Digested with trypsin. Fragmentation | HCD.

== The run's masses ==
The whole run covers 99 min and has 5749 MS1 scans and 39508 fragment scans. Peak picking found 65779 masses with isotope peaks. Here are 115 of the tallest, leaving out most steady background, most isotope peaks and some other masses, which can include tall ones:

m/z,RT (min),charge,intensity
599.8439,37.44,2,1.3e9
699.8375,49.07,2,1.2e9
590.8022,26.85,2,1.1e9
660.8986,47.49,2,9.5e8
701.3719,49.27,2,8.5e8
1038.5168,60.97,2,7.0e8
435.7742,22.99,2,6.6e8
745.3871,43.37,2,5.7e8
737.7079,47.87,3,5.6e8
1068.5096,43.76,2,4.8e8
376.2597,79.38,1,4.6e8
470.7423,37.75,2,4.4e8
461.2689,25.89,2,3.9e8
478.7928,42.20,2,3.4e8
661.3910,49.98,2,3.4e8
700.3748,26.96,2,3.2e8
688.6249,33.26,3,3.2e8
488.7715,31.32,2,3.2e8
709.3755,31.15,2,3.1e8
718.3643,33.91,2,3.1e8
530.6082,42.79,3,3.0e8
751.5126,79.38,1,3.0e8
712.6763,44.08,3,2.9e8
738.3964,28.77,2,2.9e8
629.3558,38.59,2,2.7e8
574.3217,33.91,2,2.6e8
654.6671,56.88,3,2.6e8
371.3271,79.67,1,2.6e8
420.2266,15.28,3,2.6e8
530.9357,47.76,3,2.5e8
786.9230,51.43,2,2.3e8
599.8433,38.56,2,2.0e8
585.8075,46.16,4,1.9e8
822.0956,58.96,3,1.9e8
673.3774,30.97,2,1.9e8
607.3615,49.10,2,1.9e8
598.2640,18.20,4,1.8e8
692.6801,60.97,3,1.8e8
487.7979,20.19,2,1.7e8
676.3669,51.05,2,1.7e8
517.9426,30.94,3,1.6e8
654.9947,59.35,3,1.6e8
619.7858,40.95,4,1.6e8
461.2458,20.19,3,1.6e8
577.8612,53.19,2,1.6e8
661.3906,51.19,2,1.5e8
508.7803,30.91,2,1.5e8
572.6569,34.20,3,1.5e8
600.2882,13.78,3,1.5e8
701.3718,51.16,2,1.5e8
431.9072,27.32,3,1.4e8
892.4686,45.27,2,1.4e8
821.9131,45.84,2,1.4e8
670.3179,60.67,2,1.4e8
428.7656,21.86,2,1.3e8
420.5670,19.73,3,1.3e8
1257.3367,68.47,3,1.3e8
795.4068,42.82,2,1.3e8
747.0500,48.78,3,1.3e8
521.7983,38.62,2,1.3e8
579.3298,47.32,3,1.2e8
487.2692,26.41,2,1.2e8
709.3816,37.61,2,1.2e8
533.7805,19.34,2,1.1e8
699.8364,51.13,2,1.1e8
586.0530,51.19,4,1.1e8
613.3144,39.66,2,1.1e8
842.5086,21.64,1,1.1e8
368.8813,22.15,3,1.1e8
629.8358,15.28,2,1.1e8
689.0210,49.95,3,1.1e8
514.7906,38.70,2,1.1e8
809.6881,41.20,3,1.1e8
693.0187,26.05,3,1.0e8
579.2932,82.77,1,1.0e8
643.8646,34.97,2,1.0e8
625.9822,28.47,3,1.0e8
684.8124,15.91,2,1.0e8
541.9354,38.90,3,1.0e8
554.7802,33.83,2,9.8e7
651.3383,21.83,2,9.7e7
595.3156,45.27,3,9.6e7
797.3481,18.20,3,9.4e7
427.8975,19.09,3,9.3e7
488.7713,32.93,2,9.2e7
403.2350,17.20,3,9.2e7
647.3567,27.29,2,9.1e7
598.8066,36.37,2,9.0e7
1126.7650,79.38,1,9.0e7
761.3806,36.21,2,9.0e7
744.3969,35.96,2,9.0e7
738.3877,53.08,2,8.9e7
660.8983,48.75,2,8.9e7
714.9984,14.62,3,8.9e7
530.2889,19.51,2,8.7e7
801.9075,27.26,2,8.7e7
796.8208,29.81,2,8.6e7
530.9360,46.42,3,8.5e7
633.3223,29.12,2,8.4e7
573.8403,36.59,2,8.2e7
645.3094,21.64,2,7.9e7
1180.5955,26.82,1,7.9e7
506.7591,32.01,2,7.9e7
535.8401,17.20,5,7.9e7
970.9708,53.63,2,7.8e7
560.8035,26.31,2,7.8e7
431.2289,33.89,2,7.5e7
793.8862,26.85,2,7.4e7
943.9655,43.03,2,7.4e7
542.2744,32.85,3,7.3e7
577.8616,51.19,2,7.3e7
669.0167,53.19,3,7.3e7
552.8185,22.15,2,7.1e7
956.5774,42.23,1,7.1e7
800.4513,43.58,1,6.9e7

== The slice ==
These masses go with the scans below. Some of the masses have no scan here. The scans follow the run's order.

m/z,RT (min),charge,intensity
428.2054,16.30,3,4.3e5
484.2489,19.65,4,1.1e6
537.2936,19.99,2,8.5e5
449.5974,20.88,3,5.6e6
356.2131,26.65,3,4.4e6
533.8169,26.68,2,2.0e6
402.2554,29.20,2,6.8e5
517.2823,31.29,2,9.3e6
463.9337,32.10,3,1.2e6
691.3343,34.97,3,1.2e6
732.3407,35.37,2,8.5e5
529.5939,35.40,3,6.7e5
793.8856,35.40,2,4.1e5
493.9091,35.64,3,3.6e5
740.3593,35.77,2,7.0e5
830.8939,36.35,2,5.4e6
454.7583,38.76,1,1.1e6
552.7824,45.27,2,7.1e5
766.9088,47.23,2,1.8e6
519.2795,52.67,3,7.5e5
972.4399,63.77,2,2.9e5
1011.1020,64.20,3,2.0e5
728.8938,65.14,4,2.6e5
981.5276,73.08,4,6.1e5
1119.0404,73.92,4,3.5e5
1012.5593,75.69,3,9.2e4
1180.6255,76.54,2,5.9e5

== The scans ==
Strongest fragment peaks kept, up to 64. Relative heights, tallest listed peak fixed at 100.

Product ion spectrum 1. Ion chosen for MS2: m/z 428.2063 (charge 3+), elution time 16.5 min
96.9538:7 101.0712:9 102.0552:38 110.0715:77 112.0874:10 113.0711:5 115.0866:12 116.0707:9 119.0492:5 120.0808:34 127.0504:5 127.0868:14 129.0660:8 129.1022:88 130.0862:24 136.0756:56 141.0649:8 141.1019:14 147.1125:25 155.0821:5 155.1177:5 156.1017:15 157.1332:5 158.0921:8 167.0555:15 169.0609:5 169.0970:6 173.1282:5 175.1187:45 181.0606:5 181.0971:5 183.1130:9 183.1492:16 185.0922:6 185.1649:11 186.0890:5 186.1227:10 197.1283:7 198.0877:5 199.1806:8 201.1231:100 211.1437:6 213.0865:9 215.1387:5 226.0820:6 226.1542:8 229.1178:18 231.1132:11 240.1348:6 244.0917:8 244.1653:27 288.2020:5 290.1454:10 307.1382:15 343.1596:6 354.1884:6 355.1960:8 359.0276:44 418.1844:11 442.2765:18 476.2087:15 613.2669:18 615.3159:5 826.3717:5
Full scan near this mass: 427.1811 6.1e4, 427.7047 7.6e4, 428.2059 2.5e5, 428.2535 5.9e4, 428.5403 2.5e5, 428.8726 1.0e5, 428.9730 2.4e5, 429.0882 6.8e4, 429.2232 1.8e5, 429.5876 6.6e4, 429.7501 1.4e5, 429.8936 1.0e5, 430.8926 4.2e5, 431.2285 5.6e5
Peak assignments:
* 175.1187 = y1+ +R
* 290.1454 = y2+ +D
* 476.2087 = y4+ +GE
* 613.2669 = y5+ +H
* 307.1382 = y5++
* 826.3717 = y7+ +NV
* 229.1178 = b2+ +DI
* 158.0921 = y1-NH3+
* 201.1231 = a2+
* 343.1596 = VEN internal
* 102.0552 = imm E
* 110.0715 = imm H
* 112.0874 = imm R-NH3
Interpretation: DIVENVHGEDR
ID confidence: 99%

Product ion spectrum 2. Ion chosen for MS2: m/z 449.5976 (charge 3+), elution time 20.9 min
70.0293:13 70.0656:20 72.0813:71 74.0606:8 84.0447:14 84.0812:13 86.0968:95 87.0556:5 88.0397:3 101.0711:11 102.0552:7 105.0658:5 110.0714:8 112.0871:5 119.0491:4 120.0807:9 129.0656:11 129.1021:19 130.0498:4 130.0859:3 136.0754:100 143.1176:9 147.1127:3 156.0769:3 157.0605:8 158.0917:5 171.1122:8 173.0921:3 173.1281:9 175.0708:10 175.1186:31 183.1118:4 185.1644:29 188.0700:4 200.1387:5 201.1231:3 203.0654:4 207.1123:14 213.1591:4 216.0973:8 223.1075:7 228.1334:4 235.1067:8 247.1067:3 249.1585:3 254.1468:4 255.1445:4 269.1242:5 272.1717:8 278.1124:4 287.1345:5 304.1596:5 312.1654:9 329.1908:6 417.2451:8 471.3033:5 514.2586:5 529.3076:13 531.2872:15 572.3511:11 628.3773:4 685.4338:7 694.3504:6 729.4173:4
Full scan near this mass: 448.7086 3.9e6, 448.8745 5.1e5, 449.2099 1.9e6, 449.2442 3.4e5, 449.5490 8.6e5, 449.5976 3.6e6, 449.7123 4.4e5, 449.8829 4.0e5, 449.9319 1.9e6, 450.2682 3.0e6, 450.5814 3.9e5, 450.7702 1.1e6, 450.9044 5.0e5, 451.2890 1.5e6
Peak assignments:
* 175.1186 = y1+ +R
* 272.1717 = y2+ +P
* 471.3033 = y4+ +AK
* 572.3511 = y5+ +T
* 685.4338 = y6+ +I
* 213.1591 = b2+ +VI
* 158.0917 = y1-NH3+
* 255.1445 = y2-NH3+
* 529.3076 = b10-H2O++
* 185.1644 = a2+
* 173.0921 = TA internal
* 200.1387 = AK internal
* 207.1123 = YA-CO internal
* 216.0973 = SQ internal
* 235.1067 = YA internal
* 269.1242 = ASQ-H2O internal
* 287.1345 = ASQ internal
* 70.0656 = imm P
* 72.0813 = imm V
* 74.0606 = imm T
* 84.0447 = imm Q-NH3
* 84.0812 = imm K-NH3
* 86.0968 = imm L/I
* 101.0711 = imm Q
* 112.0871 = imm R-NH3
* 136.0754 = imm Y
Interpretation: VIYASQITAKPR
ID confidence: 50%
Competing matches: VIYASQLTAKPR (prob. 50%)
I/L variants: identical fragment masses.

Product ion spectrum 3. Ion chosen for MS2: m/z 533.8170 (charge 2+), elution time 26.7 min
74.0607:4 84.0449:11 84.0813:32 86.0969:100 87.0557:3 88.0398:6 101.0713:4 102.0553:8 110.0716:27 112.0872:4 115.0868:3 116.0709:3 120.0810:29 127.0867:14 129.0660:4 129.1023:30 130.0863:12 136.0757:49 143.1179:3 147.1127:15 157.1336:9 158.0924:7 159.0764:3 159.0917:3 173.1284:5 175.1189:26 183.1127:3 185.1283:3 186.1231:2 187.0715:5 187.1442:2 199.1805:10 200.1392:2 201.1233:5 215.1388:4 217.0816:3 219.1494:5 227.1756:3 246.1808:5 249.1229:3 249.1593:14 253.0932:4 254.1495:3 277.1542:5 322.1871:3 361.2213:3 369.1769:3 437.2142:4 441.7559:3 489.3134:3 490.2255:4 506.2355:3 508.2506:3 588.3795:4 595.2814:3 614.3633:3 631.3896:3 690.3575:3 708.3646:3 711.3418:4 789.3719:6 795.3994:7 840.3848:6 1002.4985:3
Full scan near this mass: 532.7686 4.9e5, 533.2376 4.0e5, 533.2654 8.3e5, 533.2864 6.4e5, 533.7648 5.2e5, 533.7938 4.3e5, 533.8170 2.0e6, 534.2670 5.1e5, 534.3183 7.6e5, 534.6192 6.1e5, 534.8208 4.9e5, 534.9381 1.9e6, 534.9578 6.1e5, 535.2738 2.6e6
Peak assignments:
* 147.1127 = y1+ +K
* 246.1808 = y2+ +V
* 441.7559 = y8++
* 185.1283 = b2+ +AL
* 322.1871 = b3+ +H
* 437.2142 = b4+ +D
* 508.2506 = b5+ +A
* 708.3646 = b7+ +LS
* 129.1023 = y1-H2O+
* 130.0863 = y1-NH3+
* 690.3575 = b7-H2O+
* 157.1336 = a2+
* 84.0813 = imm K-NH3
* 86.0969 = imm L/I
* 88.0398 = imm D
* 110.0716 = imm H
Interpretation: ALHDALSIVK
ID confidence: 99%

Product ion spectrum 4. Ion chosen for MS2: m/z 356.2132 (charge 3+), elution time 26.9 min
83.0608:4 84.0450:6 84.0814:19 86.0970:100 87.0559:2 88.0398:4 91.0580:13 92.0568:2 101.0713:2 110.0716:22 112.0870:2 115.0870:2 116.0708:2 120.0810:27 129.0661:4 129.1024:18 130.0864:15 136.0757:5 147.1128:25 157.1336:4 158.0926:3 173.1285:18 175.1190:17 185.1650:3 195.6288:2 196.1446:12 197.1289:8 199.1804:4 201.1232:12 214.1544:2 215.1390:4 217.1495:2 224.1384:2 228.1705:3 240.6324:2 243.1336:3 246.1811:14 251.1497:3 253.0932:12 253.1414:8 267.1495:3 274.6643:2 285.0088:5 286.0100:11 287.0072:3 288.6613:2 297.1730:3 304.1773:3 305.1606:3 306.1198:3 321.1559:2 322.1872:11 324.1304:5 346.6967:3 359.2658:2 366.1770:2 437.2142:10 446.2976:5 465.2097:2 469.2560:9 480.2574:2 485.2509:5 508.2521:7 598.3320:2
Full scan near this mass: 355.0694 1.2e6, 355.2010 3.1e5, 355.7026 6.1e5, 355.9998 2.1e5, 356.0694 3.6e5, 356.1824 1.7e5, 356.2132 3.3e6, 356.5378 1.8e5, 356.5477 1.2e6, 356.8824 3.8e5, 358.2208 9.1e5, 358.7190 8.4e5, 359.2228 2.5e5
Same neutral mass as scan 3, at another charge and at about the same time. Shared peaks include scan 3's b3+, b4+, b5+, y1+ and y2+.
Peak assignments:
* 147.1128 = y1+ +K
* 246.1811 = y2+ +V
* 359.2658 = y3+ +I
* 446.2976 = y4+ +S
* 322.1872 = b3+ +ALH
* 437.2142 = b4+ +D
* 508.2521 = b5+ +A
* 129.1024 = y1-H2O+
* 130.0864 = y1-NH3+
* 228.1705 = y2-H2O+
* 215.1390 = y4-NH3++
* 304.1773 = b3-H2O+
* 157.1336 = a2+
* 480.2574 = a5+
* 173.1285 = LS-CO internal
* 201.1232 = LS internal
* 251.1497 = LH internal
* 253.0932 = HD internal
* 324.1304 = HDA internal
* 366.1770 = LHD internal
* 84.0814 = imm K-NH3
* 86.0970 = imm L/I
* 88.0398 = imm D
* 110.0716 = imm H
Interpretation: ALHDALSIVK
ID confidence: 99%

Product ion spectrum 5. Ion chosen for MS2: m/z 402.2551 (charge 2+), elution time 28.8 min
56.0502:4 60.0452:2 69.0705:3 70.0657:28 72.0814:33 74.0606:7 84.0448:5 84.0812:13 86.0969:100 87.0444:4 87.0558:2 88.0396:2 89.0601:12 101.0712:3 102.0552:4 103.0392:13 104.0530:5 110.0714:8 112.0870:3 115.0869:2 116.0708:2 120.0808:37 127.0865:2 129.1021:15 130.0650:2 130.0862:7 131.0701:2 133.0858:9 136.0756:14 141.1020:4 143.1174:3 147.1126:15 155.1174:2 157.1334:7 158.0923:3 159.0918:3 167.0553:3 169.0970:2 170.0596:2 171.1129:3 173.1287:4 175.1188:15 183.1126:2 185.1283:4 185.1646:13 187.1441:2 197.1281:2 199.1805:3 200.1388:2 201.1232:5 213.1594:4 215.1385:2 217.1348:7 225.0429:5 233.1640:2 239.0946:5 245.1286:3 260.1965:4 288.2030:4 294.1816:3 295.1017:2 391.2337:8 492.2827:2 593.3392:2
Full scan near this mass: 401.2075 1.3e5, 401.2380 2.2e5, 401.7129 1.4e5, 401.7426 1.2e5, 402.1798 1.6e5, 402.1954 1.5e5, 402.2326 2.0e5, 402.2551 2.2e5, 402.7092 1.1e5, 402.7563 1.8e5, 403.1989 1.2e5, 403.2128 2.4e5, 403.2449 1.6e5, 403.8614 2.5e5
Peak assignments:
* 147.1126 = y1+ +K
* 294.1816 = y2+ +F
* 391.2337 = y3+ +P
* 492.2827 = y4+ +T
* 213.1594 = b2+ +VI
* 129.1021 = y1-H2O+
* 130.0862 = y1-NH3+
* 185.1646 = a2+
* 173.1287 = VT-CO internal
* 183.1126 = VT-H2O internal
* 201.1232 = VT internal
* 217.1348 = PF-CO internal
* 245.1286 = PF internal
* 70.0657 = imm P
* 72.0814 = imm V
* 74.0606 = imm T
* 84.0812 = imm K-NH3
* 86.0969 = imm L/I
* 120.0808 = imm F
Interpretation: VIVTPFK
ID confidence: 60%
Competing matches: something unlisted (prob. 40%)

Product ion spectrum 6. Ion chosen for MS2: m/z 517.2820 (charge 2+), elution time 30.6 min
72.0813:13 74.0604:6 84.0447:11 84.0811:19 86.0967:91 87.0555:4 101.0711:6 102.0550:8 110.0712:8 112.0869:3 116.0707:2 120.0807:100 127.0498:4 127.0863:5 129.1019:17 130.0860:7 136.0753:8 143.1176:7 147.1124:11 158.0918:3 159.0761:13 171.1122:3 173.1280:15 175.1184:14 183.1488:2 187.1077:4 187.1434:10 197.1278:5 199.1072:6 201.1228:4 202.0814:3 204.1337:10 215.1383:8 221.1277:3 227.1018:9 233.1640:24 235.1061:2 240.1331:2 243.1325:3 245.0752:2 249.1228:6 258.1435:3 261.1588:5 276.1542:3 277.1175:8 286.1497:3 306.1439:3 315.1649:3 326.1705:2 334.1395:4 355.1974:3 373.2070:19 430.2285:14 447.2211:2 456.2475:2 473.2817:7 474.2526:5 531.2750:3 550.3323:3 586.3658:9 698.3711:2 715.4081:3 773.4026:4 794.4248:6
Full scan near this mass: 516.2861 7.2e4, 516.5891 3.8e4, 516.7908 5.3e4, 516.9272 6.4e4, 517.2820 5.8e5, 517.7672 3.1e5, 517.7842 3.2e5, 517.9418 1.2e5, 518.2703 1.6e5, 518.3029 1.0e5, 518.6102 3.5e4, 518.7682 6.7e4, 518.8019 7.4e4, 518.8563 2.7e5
Peak assignments:
* 147.1124 = y1+ +K
* 276.1542 = y2+ +E
* 373.2070 = y3+ +P
* 474.2526 = y4+ +T
* 171.1122 = b1+ +(cam)-L
* 447.2211 = b3+ +FE
* 129.1019 = y1-H2O+
* 130.0860 = y1-NH3+
* 258.1435 = y2-H2O+
* 355.1974 = y3-H2O+
* 456.2475 = y4-H2O+
* 698.3711 = y6-H2O+
* 143.1176 = a1+
* 187.1434 = IT-CO internal
* 197.1278 = IT-H2O internal
* 199.1072 = TP internal
* 215.1383 = IT internal
* 227.1018 = PE internal
* 243.1325 = EI internal
* 249.1228 = FE-CO internal
* 277.1175 = FE internal
* 74.0604 = imm T
* 84.0447 = imm E-H2O
* 84.0811 = imm K-NH3
* 86.0967 = imm L/I
* 102.0550 = imm E
* 120.0807 = imm F
Interpretation: (cam)-LFEITPEK
ID confidence: 40%
Competing matches: LFE(cam)ITPEK (prob. 35%); something unlisted (prob. 25%)
Too few site-determining ions to place the modification firmly.

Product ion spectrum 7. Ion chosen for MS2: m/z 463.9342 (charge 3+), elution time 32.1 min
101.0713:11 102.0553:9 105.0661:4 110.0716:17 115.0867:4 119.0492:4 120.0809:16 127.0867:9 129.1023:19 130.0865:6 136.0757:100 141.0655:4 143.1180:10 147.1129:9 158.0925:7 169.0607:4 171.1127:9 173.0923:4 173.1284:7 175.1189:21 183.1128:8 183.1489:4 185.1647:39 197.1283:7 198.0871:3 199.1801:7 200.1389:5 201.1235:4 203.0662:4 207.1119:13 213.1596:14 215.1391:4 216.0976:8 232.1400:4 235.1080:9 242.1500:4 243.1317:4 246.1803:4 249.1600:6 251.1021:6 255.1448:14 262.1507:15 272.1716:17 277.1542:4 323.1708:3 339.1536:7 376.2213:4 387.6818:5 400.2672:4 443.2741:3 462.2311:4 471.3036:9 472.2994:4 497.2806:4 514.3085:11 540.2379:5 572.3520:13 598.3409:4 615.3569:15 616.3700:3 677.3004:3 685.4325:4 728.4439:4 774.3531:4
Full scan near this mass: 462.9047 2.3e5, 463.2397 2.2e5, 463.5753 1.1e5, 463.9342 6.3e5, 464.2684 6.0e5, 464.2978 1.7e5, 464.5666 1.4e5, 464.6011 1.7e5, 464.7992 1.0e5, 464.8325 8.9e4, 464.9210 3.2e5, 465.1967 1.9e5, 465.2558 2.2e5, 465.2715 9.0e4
Peak assignments:
* 175.1189 = y1+ +R
* 272.1716 = y2+ +P
* 443.2741 = y3+ +K(carb)
* 514.3085 = y4+ +A
* 615.3569 = y5+ +T
* 728.4439 = y6+ +I
* 213.1596 = b2+ +VI
* 376.2213 = b3+ +Y
* 158.0925 = y1-NH3+
* 255.1448 = y2-NH3+
* 497.2806 = y4-NH3+
* 185.1647 = a2+
* 173.0923 = TA internal
* 197.1283 = IT-H2O internal
* 198.0871 = SQ-H2O internal
* 207.1119 = YA-CO internal
* 215.1391 = IT internal
* 216.0976 = SQ internal
* 235.1080 = YA internal
* 242.1500 = QI internal
* 249.1600 = IY-CO internal
* 277.1542 = IY internal
* 101.0713 = imm Q
* 136.0757 = imm Y
Interpretation: VIYASQITAK(carb)PR
ID confidence: 45%
Competing matches: VIYASQLTAK(carb)PR (prob. 45%)
I/L variants: identical fragment masses.

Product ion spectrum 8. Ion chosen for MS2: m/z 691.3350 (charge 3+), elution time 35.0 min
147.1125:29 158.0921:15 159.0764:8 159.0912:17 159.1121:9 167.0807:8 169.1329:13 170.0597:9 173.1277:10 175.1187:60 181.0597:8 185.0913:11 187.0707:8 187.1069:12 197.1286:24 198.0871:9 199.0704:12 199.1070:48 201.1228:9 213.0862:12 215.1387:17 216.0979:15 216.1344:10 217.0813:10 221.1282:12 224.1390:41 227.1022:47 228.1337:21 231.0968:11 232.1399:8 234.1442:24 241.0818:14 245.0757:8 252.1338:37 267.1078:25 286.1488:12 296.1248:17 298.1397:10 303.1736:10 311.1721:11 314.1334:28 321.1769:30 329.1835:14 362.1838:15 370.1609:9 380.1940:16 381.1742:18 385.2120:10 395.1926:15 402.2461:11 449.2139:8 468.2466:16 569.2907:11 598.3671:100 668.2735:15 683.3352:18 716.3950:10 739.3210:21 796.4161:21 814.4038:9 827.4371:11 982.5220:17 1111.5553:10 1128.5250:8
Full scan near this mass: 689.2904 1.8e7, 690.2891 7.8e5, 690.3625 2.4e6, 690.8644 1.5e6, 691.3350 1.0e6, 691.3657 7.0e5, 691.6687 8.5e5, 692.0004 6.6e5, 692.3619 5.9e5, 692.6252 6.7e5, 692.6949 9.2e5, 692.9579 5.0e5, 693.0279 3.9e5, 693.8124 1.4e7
Peak assignments:
* 175.1187 = y1+ +R
* 303.1736 = y2+ +Q
* 402.2461 = y3+ +V
* 598.3671 = y5+ +PV
* 827.4371 = y7+ +ND
* 267.1078 = b2+ +HE
* 380.1940 = b3+ +I
* 668.2735 = b5+ +C(pam)N
* 739.3210 = b6+ +A
* 370.1609 = b6++
* 158.0921 = y1-NH3+
* 286.1488 = y2-NH3+
* 385.2120 = y3-NH3+
* 362.1838 = b3-H2O+
Interpretation: HEIC(pam)NAYTELNDPVVQR
ID confidence: 75%
Competing matches: something unlisted (prob. 25%)

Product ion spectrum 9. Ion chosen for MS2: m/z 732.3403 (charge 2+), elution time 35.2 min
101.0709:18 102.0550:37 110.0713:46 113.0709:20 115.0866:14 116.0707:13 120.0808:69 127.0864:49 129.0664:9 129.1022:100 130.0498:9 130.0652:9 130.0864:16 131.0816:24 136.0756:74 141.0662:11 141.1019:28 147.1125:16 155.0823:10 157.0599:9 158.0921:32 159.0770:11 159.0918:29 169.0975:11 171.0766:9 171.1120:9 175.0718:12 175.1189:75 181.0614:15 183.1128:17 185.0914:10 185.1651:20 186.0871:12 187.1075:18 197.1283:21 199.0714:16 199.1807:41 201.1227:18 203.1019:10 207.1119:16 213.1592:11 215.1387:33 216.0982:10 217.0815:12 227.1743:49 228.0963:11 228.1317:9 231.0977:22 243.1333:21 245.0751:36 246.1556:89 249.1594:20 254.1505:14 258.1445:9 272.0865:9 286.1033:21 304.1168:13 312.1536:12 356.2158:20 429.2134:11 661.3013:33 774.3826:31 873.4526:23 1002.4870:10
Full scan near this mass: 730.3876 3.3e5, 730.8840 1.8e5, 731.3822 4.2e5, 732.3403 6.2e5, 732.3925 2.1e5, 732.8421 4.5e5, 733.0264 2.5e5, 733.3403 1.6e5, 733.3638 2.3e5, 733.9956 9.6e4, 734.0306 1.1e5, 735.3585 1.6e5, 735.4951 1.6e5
Peak assignments:
* 175.1189 = y1+ +R
* 246.1556 = y2+ +A
* 661.3013 = y5+ +WND
* 774.3826 = y6+ +L
* 873.4526 = y7+ +V
* 1002.4870 = y8+ +E
* 159.0770 = b2+ +AS
* 158.0921 = y1-NH3+
* 141.0662 = b2-H2O+
* 228.0963 = b3-H2O+
* 131.0816 = a2+
* 102.0550 = imm E
* 159.0918 = imm W
Interpretation: ASSDTEVLWNDAR
ID confidence: 99%

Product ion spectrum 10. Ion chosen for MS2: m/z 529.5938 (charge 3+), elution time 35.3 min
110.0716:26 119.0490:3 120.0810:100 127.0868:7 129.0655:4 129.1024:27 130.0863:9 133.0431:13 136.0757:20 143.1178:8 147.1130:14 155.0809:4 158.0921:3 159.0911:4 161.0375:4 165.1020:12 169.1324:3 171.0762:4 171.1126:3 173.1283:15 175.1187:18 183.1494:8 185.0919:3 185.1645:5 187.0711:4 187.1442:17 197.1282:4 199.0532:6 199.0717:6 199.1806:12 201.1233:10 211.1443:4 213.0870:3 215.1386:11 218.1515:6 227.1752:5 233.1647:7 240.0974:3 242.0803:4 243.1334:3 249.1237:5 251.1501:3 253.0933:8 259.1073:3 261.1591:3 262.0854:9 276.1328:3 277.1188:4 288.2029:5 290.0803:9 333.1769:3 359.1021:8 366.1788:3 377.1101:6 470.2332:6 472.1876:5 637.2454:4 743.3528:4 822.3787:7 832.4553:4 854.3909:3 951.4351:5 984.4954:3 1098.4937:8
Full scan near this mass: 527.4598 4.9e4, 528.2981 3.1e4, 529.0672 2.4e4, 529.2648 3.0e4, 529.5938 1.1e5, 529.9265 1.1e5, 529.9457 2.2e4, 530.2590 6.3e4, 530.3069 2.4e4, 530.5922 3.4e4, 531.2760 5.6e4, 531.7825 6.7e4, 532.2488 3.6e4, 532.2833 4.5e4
Peak assignments:
* 147.1130 = y1+ +K
* 218.1515 = y2+ +A
* 333.1769 = y3+ +D
* 470.2332 = y4+ +H
* 743.3528 = y6+ +C(cam)L
* 984.4954 = y8+ +IQ
* 290.0803 = b2+ +C(cam)E
* 377.1101 = b3+ +S
* 129.1024 = y1-H2O+
* 130.0863 = y1-NH3+
* 201.1233 = y2-NH3+
* 854.3909 = y7-NH3+
* 359.1021 = b3-H2O+
* 472.1876 = b4-H2O+
* 133.0431 = a1+
* 262.0854 = a2+
* 366.1788 = LHD internal
* 110.0716 = imm H
Interpretation: C(cam)ESLIIQC(cam)LHDAK
ID confidence: 99%

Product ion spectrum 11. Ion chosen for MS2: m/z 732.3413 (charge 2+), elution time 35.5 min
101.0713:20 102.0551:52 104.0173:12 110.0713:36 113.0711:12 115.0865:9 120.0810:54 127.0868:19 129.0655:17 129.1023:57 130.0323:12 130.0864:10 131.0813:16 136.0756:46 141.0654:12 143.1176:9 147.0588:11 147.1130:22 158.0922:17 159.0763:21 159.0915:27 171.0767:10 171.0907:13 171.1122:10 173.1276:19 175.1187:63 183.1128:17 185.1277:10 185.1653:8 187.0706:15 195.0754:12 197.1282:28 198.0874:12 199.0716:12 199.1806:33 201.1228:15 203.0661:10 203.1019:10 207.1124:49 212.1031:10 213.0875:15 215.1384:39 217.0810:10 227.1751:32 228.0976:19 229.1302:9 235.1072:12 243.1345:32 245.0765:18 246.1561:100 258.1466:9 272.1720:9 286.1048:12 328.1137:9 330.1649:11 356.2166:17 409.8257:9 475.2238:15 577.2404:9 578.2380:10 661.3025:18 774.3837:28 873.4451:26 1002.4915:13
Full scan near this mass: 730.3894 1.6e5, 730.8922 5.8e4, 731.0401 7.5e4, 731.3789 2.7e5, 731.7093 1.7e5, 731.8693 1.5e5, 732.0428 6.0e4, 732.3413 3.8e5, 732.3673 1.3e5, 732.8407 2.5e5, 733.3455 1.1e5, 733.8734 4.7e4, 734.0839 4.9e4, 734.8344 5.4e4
The same precursor as scan 9 and at about the same time. Shared peaks include scan 9's b2+, y1+, y2+, y5+, y6+, y7+ and y8+.
Peak assignments:
* 175.1187 = y1+ +R
* 246.1561 = y2+ +A
* 475.2238 = y4+ +ND
* 661.3025 = y5+ +W
* 774.3837 = y6+ +L
* 873.4451 = y7+ +V
* 1002.4915 = y8+ +E
* 159.0763 = b2+ +AS
* 158.0922 = y1-NH3+
* 229.1302 = y2-NH3+
* 141.0654 = b2-H2O+
* 228.0976 = b3-H2O+
* 131.0813 = a2+
* 330.1649 = TEV internal
* 102.0551 = imm E
* 159.0915 = imm W
Interpretation: ASSDTEVLWNDAR
ID confidence: 99%

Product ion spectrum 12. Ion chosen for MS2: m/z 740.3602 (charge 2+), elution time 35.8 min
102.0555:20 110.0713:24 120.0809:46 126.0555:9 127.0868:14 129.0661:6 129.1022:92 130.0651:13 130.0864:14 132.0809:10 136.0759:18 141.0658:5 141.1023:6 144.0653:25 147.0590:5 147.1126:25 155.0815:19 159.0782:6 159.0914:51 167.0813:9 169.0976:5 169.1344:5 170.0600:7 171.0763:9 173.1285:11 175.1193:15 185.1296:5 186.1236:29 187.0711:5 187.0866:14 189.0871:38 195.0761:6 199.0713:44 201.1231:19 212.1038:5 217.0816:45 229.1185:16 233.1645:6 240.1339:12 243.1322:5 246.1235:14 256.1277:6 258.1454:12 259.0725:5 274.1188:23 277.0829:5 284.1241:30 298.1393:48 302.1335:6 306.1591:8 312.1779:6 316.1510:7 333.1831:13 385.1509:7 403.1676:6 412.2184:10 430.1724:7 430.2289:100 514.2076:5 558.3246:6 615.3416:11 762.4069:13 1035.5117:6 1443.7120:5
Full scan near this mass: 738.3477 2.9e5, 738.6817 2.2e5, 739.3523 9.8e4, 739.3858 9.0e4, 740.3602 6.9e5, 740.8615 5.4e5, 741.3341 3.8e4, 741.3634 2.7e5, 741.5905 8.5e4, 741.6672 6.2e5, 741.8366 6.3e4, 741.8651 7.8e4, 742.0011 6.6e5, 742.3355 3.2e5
Peak assignments:
* 147.1126 = y1+ +K
* 333.1831 = y3+ +GE
* 430.2289 = y4+ +P
* 558.3246 = y5+ +K
* 615.3416 = y6+ +G
* 762.4069 = y7+ +F
* 1035.5117 = y9+ +SW
* 217.0816 = b2+ +DT
* 316.1510 = b3+ +V
* 129.1022 = y1-H2O+
* 130.0864 = y1-NH3+
* 258.1454 = y2-H2O+
* 412.2184 = y4-H2O+
* 199.0713 = b2-H2O+
* 298.1393 = b3-H2O+
* 514.2076 = b5-H2O+
* 189.0871 = a2+
* 127.0868 = PG-CO internal
* 155.0815 = PG internal
* 173.1285 = TV-CO internal
* 186.1236 = GK internal
* 187.0711 = GE internal
* 201.1231 = TV internal
* 229.1185 = VE internal
* 246.1235 = SW-CO internal
* 274.1188 = SW internal
* 284.1241 = PGE internal
* 102.0555 = imm E
* 120.0809 = imm F
* 159.0914 = imm W
Interpretation: DTVESWFGKPGEK
ID confidence: 99%

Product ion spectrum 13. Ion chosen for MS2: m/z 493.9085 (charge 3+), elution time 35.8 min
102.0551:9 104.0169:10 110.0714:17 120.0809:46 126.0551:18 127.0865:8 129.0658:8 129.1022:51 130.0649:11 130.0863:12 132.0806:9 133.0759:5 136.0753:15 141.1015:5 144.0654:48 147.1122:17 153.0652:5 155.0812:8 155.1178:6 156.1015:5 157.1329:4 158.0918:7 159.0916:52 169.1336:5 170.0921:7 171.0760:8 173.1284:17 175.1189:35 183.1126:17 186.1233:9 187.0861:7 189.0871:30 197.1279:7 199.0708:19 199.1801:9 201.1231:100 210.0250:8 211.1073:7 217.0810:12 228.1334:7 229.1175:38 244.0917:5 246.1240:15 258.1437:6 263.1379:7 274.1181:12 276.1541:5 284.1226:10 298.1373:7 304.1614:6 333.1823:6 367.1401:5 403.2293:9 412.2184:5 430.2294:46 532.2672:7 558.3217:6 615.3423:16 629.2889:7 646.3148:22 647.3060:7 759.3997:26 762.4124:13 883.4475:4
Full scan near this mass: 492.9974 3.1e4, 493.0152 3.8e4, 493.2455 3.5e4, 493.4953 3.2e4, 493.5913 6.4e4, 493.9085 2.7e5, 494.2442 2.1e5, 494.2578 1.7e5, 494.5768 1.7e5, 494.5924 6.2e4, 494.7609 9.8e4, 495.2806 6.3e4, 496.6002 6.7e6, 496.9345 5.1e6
The same neutral mass as scan 12, in a different charge state and at about the same time. Shared peaks include scan 12's b2+, y1+, y4+, y5+, y6+ and y7+.
Peak assignments:
* 147.1122 = y1+ +K
* 276.1541 = y2+ +E
* 430.2294 = y4+ +PG
* 558.3217 = y5+ +K
* 615.3423 = y6+ +G
* 762.4124 = y7+ +F
* 217.0810 = b2+ +DT
* 129.1022 = y1-H2O+
* 130.0863 = y1-NH3+
* 258.1437 = y2-H2O+
* 412.2184 = y4-H2O+
* 199.0708 = b2-H2O+
* 298.1373 = b3-H2O+
* 189.0871 = a2+
* 284.1226 = PGE internal
* 102.0551 = imm E
* 120.0809 = imm F
* 159.0916 = imm W
Interpretation: DTVESWFGKPGEK
ID confidence: 99%

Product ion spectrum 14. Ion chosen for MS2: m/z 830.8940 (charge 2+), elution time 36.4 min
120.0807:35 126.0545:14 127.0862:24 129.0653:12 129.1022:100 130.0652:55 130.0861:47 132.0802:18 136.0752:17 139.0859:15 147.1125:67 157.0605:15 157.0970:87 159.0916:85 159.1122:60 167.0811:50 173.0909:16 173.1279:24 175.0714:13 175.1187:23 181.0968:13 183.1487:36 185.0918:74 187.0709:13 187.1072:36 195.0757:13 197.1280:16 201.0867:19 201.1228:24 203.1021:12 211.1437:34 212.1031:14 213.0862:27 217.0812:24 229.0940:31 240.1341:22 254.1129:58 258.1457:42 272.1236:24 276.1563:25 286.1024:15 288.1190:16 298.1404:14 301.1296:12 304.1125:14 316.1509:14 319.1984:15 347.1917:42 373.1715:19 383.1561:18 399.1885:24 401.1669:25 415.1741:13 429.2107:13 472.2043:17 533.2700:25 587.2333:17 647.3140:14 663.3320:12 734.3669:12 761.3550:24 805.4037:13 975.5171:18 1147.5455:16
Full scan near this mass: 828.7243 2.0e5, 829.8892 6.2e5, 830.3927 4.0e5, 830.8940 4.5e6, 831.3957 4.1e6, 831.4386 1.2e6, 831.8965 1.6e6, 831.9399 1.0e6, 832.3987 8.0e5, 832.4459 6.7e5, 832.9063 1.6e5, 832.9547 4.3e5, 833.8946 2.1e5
Peak assignments:
* 147.1125 = y1+ +K
* 276.1563 = y2+ +E
* 347.1917 = y3+ +A
* 533.2700 = y4+ +W
* 647.3140 = y5+ +N
* 761.3550 = y6+ +N
* 1147.5455 = y10+
* 211.1437 = b2+ +IP
* 129.1022 = y1-H2O+
* 130.0861 = y1-NH3+
* 258.1457 = y2-H2O+
* 429.2107 = y7-NH3++
* 183.1487 = a2+
* 254.1129 = PSS-H2O internal
* 272.1236 = PSS internal
* 286.1024 = SSE-H2O internal
* 288.1190 = SEA internal
* 298.1404 = DSL-H2O internal
* 304.1125 = SSE internal
* 316.1509 = DSL internal
* 401.1669 = PSSE internal
* 415.1741 = NNW internal
* 472.2043 = PSSEA internal
* 587.2333 = PSSEAD internal
* 159.0916 = imm W
Interpretation: IPSSEADSLNNWAEK
ID confidence: 99%

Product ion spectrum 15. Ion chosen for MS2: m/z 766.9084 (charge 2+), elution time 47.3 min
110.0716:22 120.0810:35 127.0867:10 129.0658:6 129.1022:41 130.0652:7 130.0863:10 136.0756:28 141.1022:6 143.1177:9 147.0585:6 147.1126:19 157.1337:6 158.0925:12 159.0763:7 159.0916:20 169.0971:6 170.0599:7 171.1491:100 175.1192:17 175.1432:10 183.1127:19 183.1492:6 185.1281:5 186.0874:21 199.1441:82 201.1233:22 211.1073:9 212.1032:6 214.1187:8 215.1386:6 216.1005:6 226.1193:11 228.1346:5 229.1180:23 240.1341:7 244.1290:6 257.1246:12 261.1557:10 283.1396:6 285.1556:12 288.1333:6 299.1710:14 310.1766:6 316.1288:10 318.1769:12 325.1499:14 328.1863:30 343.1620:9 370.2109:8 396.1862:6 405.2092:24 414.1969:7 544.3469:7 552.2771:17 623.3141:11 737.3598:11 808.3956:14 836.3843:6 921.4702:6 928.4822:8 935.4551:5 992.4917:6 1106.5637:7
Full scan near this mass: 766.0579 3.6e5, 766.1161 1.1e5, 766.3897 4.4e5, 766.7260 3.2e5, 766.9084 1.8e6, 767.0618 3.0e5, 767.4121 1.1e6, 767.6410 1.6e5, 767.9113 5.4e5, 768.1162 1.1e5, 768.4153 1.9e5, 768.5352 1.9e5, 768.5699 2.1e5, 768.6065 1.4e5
Peak assignments:
* 147.1126 = y1+ +K
* 261.1557 = y2+ +N
* 318.1769 = y3+ +G
* 405.2092 = y4+ +S
* 552.2771 = y5+ +F
* 623.3141 = y6+ +A
* 737.3598 = y7+ +N
* 808.3956 = y8+ +A
* 921.4702 = y9+ +L
* 1106.5637 = y11+ +NA
* 199.1441 = b2+ +VV
* 328.1863 = b3+ +E
* 129.1022 = y1-H2O+
* 130.0863 = y1-NH3+
* 244.1290 = y2-NH3+
* 396.1862 = y8-NH3++
* 310.1766 = b3-H2O+
* 171.1491 = a2+
* 157.1337 = AL-CO internal
* 158.0925 = NA-CO internal
* 185.1281 = AL internal
* 186.0874 = NA internal
* 201.1233 = VE-CO internal
* 211.1073 = VE-H2O internal
* 214.1187 = VN internal
* 229.1180 = VE internal
* 257.1246 = ANA internal
* 285.1556 = VNA internal
* 299.1710 = NAL internal
* 325.1499 = EVN-H2O internal
* 343.1620 = EVN internal
* 370.2109 = NALA internal
* 414.1969 = EVNA internal
* 120.0810 = imm F
Interpretation: VVEVNALANAFSGNK
ID confidence: 99%

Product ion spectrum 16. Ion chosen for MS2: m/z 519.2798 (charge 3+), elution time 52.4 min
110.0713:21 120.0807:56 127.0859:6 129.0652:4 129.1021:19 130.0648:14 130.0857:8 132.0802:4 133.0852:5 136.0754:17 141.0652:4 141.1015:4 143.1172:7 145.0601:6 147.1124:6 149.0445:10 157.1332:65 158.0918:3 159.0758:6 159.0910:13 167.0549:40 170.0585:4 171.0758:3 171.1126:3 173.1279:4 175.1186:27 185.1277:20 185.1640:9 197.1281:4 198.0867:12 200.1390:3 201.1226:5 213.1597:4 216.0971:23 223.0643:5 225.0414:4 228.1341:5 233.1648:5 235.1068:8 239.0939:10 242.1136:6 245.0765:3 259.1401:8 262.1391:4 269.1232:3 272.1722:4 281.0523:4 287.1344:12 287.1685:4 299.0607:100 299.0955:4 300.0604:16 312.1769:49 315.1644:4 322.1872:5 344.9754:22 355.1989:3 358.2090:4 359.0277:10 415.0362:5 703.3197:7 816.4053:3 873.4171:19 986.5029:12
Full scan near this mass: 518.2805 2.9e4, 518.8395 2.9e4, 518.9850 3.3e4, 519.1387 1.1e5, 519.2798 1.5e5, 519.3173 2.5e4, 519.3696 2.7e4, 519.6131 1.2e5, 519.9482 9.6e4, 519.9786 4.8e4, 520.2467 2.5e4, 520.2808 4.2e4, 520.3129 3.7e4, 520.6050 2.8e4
Peak assignments:
* 175.1186 = y1+ +R
* 312.1769 = y2+ +H
* 703.3197 = y5+ +FED
* 816.4053 = y6+ +L
* 873.4171 = y7+ +G
* 986.5029 = y8+ +L
* 185.1277 = b2+ +AI
* 158.0918 = y1-NH3+
* 157.1332 = a2+
* 198.0867 = ASG-H2O internal
* 216.0971 = ASG internal
* 228.1341 = GAV internal
* 287.1344 = ASGA internal
* 315.1644 = SGAV internal
* 110.0713 = imm H
* 120.0807 = imm F
Interpretation: AIASGAVLGLFEDHR
ID confidence: 99%

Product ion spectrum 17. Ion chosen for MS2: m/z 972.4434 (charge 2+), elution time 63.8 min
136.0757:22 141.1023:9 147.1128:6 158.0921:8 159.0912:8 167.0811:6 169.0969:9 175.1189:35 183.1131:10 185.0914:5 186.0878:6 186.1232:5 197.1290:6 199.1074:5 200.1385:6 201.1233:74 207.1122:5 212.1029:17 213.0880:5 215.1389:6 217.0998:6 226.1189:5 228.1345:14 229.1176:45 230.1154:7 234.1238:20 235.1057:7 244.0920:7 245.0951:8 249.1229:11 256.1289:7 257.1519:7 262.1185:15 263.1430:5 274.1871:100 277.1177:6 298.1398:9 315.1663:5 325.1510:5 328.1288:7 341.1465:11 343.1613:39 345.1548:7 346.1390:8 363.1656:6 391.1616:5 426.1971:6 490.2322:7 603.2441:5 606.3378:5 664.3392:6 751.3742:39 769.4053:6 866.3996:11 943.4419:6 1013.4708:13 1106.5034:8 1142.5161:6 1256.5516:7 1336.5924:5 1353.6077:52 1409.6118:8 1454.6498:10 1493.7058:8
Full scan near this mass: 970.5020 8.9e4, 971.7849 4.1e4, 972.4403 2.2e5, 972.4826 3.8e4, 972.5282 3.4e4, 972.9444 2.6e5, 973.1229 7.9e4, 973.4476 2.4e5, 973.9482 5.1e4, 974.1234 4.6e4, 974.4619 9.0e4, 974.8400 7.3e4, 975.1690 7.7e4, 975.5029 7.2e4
Peak assignments:
* 175.1189 = y1+ +R
* 274.1871 = y2+ +V
* 664.3392 = y5+ +FQD
* 751.3742 = y6+ +S
* 866.3996 = y7+ +D
* 1013.4708 = y8+ +F
* 1142.5161 = y9+ +E
* 1256.5516 = y10+ +N
* 1353.6077 = y11+ +P
* 1454.6498 = y12+ +T
* 229.1176 = b2+ +DL
* 343.1613 = b3+ +N
* 490.2322 = b4+ +F
* 158.0921 = y1-NH3+
* 1336.5924 = y11-NH3+
* 325.1510 = b3-H2O+
* 1409.6118 = b12-H2O+
* 201.1233 = a2+
* 315.1663 = a3+
* 199.1074 = TP internal
* 200.1385 = LN-CO internal
* 207.1122 = SF-CO internal
* 212.1029 = PN internal
* 228.1345 = LN internal
* 234.1238 = NF-CO internal
* 235.1057 = SF internal
* 244.0920 = NE internal
* 249.1229 = FT internal
* 262.1185 = NF internal
* 277.1177 = EF internal
* 341.1465 = PNE internal
* 345.1548 = NFT-H2O internal
* 363.1656 = NFT internal
* 391.1616 = NEF internal
* 603.2441 = PNEFD internal
Interpretation: DLNFTPNEFDSFQDVR
ID confidence: 99%

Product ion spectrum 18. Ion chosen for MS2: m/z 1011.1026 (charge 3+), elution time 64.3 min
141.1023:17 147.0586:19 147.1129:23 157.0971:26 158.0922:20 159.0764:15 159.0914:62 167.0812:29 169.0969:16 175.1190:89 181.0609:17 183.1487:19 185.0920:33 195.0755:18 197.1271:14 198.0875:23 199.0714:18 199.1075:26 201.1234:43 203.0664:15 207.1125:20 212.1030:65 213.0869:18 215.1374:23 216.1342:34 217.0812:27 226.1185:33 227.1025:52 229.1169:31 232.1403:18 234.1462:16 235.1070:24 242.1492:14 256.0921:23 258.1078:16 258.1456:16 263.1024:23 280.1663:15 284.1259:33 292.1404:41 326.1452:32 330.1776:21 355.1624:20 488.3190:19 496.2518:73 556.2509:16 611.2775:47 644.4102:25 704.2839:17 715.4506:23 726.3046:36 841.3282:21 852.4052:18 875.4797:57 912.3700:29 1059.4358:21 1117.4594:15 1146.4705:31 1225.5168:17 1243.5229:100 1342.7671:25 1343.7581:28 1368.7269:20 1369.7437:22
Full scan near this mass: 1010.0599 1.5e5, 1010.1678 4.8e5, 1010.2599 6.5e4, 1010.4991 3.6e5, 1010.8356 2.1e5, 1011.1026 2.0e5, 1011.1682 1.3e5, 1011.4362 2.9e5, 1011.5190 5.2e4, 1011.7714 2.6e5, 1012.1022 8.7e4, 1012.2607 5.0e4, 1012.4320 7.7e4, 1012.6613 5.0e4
Peak assignments:
* 175.1190 = y1+ +R
* 496.2518 = y4+ +SSF
* 611.2775 = y5+ +D
* 726.3046 = y6+ +D
* 841.3282 = y7+ +D
* 912.3700 = y8+ +A
* 1059.4358 = y9+ +F
* 1146.4705 = y10+ +S
* 1243.5229 = y11+ +P
* 216.1342 = b2+ +SK
* 330.1776 = b3+ +N
* 158.0922 = y1-NH3+
* 1225.5168 = y11-H2O+
* 199.1075 = b2-NH3+
* 284.1259 = PAD internal
Interpretation: SKNPADSAFDFTSDASFPSFADDDSSFR
ID confidence: 90%

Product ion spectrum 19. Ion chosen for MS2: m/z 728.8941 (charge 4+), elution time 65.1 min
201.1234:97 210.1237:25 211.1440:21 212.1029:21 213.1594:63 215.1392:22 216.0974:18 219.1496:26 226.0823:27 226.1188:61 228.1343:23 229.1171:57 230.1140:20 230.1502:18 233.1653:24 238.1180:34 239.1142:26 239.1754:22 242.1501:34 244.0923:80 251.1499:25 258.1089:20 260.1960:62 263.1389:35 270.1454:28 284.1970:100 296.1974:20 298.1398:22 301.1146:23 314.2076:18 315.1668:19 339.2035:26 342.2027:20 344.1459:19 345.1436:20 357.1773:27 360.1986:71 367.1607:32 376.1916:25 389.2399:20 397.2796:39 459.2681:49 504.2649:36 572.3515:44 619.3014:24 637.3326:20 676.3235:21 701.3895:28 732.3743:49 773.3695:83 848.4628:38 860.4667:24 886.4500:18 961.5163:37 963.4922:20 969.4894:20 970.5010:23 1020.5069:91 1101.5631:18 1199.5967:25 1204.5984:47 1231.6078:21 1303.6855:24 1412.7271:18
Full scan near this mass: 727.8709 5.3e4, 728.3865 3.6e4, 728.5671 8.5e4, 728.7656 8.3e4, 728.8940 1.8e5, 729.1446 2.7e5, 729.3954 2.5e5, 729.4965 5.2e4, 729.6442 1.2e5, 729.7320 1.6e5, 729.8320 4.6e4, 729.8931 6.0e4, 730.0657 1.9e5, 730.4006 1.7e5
Peak assignments:
* 260.1960 = y2+ +IK
* 389.2399 = y3+ +E
* 504.2649 = y4+ +D
* 619.3014 = y5+ +D
* 732.3743 = y6+ +L
* 961.5163 = y8+ +TK
* 1204.5984 = y10+ +NE
* 1303.6855 = y11+ +V
* 970.5010 = y17++
* 860.4667 = b9+
Interpretation: VVVSTSSSLLHTAVDLVNETKLDDEIK
ID confidence: 90%

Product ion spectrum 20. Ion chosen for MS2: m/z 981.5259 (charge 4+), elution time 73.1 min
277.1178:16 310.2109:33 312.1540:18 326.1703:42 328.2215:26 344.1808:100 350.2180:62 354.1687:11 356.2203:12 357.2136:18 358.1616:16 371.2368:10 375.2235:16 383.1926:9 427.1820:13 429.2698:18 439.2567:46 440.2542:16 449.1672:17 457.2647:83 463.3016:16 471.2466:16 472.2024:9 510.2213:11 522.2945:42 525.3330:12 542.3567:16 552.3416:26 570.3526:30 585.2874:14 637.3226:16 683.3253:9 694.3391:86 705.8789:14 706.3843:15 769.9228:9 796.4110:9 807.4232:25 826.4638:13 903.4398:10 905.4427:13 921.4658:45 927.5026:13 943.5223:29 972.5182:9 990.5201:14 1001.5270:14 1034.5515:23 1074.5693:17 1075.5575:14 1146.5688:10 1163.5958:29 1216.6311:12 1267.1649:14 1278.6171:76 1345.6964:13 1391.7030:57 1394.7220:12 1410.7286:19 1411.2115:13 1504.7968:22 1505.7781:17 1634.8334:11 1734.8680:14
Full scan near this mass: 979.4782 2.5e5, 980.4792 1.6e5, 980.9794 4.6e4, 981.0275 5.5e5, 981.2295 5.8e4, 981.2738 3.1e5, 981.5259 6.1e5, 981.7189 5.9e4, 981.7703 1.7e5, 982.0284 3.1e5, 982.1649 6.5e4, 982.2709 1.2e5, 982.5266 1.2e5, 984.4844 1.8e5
Peak assignments:
* 371.2368 = y3+ +PVR
* 1410.7286 = y11+
* 705.8789 = y11++
* 769.9228 = y12++ +K
* 826.4638 = y13++ +L
* 943.5223 = y15++ +AY
* 1074.5693 = y17++ +FD
* 1216.6311 = y20++ +GNL
* 1267.1649 = y21++ +T
* 350.2180 = b3+ +VHI
* 463.3016 = b4+ +L
* 990.5201 = b9+
* 972.5182 = b9-H2O+
* 706.3843 = y11++ isotope
Interpretation: VHILPVDDTIEGVTGNLFDAYLKPYFLEAYRPVR isolated at M+2
ID confidence: 90%

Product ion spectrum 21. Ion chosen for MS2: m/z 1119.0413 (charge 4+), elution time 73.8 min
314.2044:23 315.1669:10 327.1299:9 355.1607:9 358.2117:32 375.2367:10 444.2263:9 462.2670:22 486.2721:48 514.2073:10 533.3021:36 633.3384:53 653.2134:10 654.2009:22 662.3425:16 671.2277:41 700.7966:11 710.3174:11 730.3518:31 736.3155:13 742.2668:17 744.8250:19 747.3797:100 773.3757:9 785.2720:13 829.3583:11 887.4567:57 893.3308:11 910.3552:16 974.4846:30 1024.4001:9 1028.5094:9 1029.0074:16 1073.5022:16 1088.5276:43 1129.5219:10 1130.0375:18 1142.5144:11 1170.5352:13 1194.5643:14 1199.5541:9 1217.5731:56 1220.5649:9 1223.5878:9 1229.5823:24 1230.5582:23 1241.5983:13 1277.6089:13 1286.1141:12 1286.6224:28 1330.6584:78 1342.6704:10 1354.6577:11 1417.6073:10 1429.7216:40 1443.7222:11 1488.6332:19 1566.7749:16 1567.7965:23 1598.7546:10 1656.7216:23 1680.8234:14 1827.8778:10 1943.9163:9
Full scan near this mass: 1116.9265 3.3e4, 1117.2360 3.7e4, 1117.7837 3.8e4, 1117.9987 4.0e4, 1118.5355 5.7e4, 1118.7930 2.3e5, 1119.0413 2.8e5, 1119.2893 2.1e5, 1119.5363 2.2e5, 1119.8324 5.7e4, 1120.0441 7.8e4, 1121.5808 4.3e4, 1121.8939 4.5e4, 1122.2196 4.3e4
Peak assignments: -
Interpretation: unidentified

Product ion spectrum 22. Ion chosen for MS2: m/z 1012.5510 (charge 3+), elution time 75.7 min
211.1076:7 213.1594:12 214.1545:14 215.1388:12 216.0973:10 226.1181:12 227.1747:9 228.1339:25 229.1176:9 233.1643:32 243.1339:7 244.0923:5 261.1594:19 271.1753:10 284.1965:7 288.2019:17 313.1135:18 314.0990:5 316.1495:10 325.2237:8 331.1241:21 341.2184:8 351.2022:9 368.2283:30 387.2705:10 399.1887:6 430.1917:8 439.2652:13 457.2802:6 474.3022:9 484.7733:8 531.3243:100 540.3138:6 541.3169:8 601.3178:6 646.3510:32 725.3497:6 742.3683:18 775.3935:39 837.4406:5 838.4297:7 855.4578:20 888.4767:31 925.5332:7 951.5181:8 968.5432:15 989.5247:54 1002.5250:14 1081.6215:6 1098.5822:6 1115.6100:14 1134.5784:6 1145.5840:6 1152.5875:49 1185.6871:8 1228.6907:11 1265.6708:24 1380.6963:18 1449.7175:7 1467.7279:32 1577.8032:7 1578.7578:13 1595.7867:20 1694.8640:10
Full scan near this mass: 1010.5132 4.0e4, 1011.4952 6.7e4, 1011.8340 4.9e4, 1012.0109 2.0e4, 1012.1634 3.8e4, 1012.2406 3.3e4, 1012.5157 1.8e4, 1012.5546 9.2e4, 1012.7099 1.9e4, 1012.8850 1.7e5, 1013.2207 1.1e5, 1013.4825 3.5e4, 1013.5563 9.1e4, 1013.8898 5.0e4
Peak assignments:
* 288.2019 = y2+ +IR
* 387.2705 = y3+ +V
* 474.3022 = y4+ +S
* 531.3243 = y5+ +G
* 646.3510 = y6+ +D
* 775.3935 = y7+ +E
* 888.4767 = y8+ +L
* 989.5247 = y9+ +T
* 1152.5875 = y10+ +Y
* 1265.6708 = y11+ +L
* 1380.6963 = y12+ +D
* 1467.7279 = y13+ +S
* 1595.7867 = y14+ +Q
* 1694.8640 = y15+ +V
* 261.1594 = b2+ +FL
* 457.2802 = b4+ +PV
* 1002.5250 = b9+
* 1115.6100 = b10+ +L
* 1228.6907 = b11+ +L
* 271.1753 = y2-NH3+
* 1134.5784 = y10-H2O+
* 1449.7175 = y13-H2O+
* 1578.7578 = y14-NH3+
* 439.2652 = b4-H2O+
* 1098.5822 = b10-NH3+
* 233.1643 = a2+
* 213.1594 = LV internal
* 215.1388 = TL internal
* 216.0973 = QS internal
* 227.1747 = LL internal
* 228.1339 = VQ internal
* 229.1176 = DL internal
* 243.1339 = LE internal
* 313.1135 = QSD-H2O internal
* 316.1495 = SDL internal
* 331.1241 = QSD internal
* 341.2184 = LVQ internal
* 368.2283 = PVK(carb) internal
* 430.1917 = VQSD internal
* 540.3138 = PVK(carb)AT internal
Interpretation: FLPVK(carb)ATSDLLLVQSDLYTLEDGSVIR
ID confidence: 90%

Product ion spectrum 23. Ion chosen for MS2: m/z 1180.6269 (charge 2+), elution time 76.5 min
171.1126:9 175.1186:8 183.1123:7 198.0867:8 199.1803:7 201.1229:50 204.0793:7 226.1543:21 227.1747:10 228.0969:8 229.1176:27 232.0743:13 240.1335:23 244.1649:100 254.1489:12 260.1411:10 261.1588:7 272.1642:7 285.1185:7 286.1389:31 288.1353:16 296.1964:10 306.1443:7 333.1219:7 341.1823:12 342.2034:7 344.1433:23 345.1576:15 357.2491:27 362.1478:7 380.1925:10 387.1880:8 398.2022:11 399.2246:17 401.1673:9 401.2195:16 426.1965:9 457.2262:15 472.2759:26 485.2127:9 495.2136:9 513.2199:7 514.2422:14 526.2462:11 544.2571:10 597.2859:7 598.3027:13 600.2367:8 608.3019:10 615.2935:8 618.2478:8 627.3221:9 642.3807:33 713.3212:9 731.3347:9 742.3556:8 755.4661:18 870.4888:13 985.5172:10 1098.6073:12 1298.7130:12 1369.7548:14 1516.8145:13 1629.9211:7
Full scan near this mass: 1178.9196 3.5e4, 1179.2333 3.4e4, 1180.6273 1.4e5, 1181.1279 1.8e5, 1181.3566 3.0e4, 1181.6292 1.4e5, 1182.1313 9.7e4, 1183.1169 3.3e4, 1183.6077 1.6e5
Peak assignments: -
Interpretation: no peptide assigned

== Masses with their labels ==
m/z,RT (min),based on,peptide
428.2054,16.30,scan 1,DIVENVHGEDR
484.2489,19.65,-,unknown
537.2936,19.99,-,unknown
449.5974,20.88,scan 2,VIYASQITAKPR (I or L uncertain)
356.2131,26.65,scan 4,ALHDALSIVK
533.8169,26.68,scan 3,ALHDALSIVK
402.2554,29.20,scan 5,VIVTPFK (uncertain)
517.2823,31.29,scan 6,(cam)-LFEITPEK (only a guess)
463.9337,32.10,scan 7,VIYASQITAK(carb)PR (I or L uncertain)
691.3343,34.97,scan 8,HEIC(pam)NAYTELNDPVVQR (uncertain)
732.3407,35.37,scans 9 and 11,ASSDTEVLWNDAR
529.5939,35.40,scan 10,C(cam)ESLIIQC(cam)LHDAK
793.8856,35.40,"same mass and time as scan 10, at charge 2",C(cam)ESLIIQC(cam)LHDAK
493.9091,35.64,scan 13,DTVESWFGKPGEK
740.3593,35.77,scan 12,DTVESWFGKPGEK
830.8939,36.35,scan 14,IPSSEADSLNNWAEK
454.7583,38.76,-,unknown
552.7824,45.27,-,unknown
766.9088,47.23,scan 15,VVEVNALANAFSGNK
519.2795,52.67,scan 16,AIASGAVLGLFEDHR
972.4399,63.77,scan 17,DLNFTPNEFDSFQDVR
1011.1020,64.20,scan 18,SKNPADSAFDFTSDASFPSFADDDSSFR
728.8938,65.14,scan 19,VVVSTSSSLLHTAVDLVNETKLDDEIK
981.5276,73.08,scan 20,VHILPVDDTIEGVTGNLFDAYLKPYFLEAYRPVR isolated at M+2
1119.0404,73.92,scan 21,unknown
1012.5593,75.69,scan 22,FLPVK(carb)ATSDLLLVQSDLYTLEDGSVIR
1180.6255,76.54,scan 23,unknown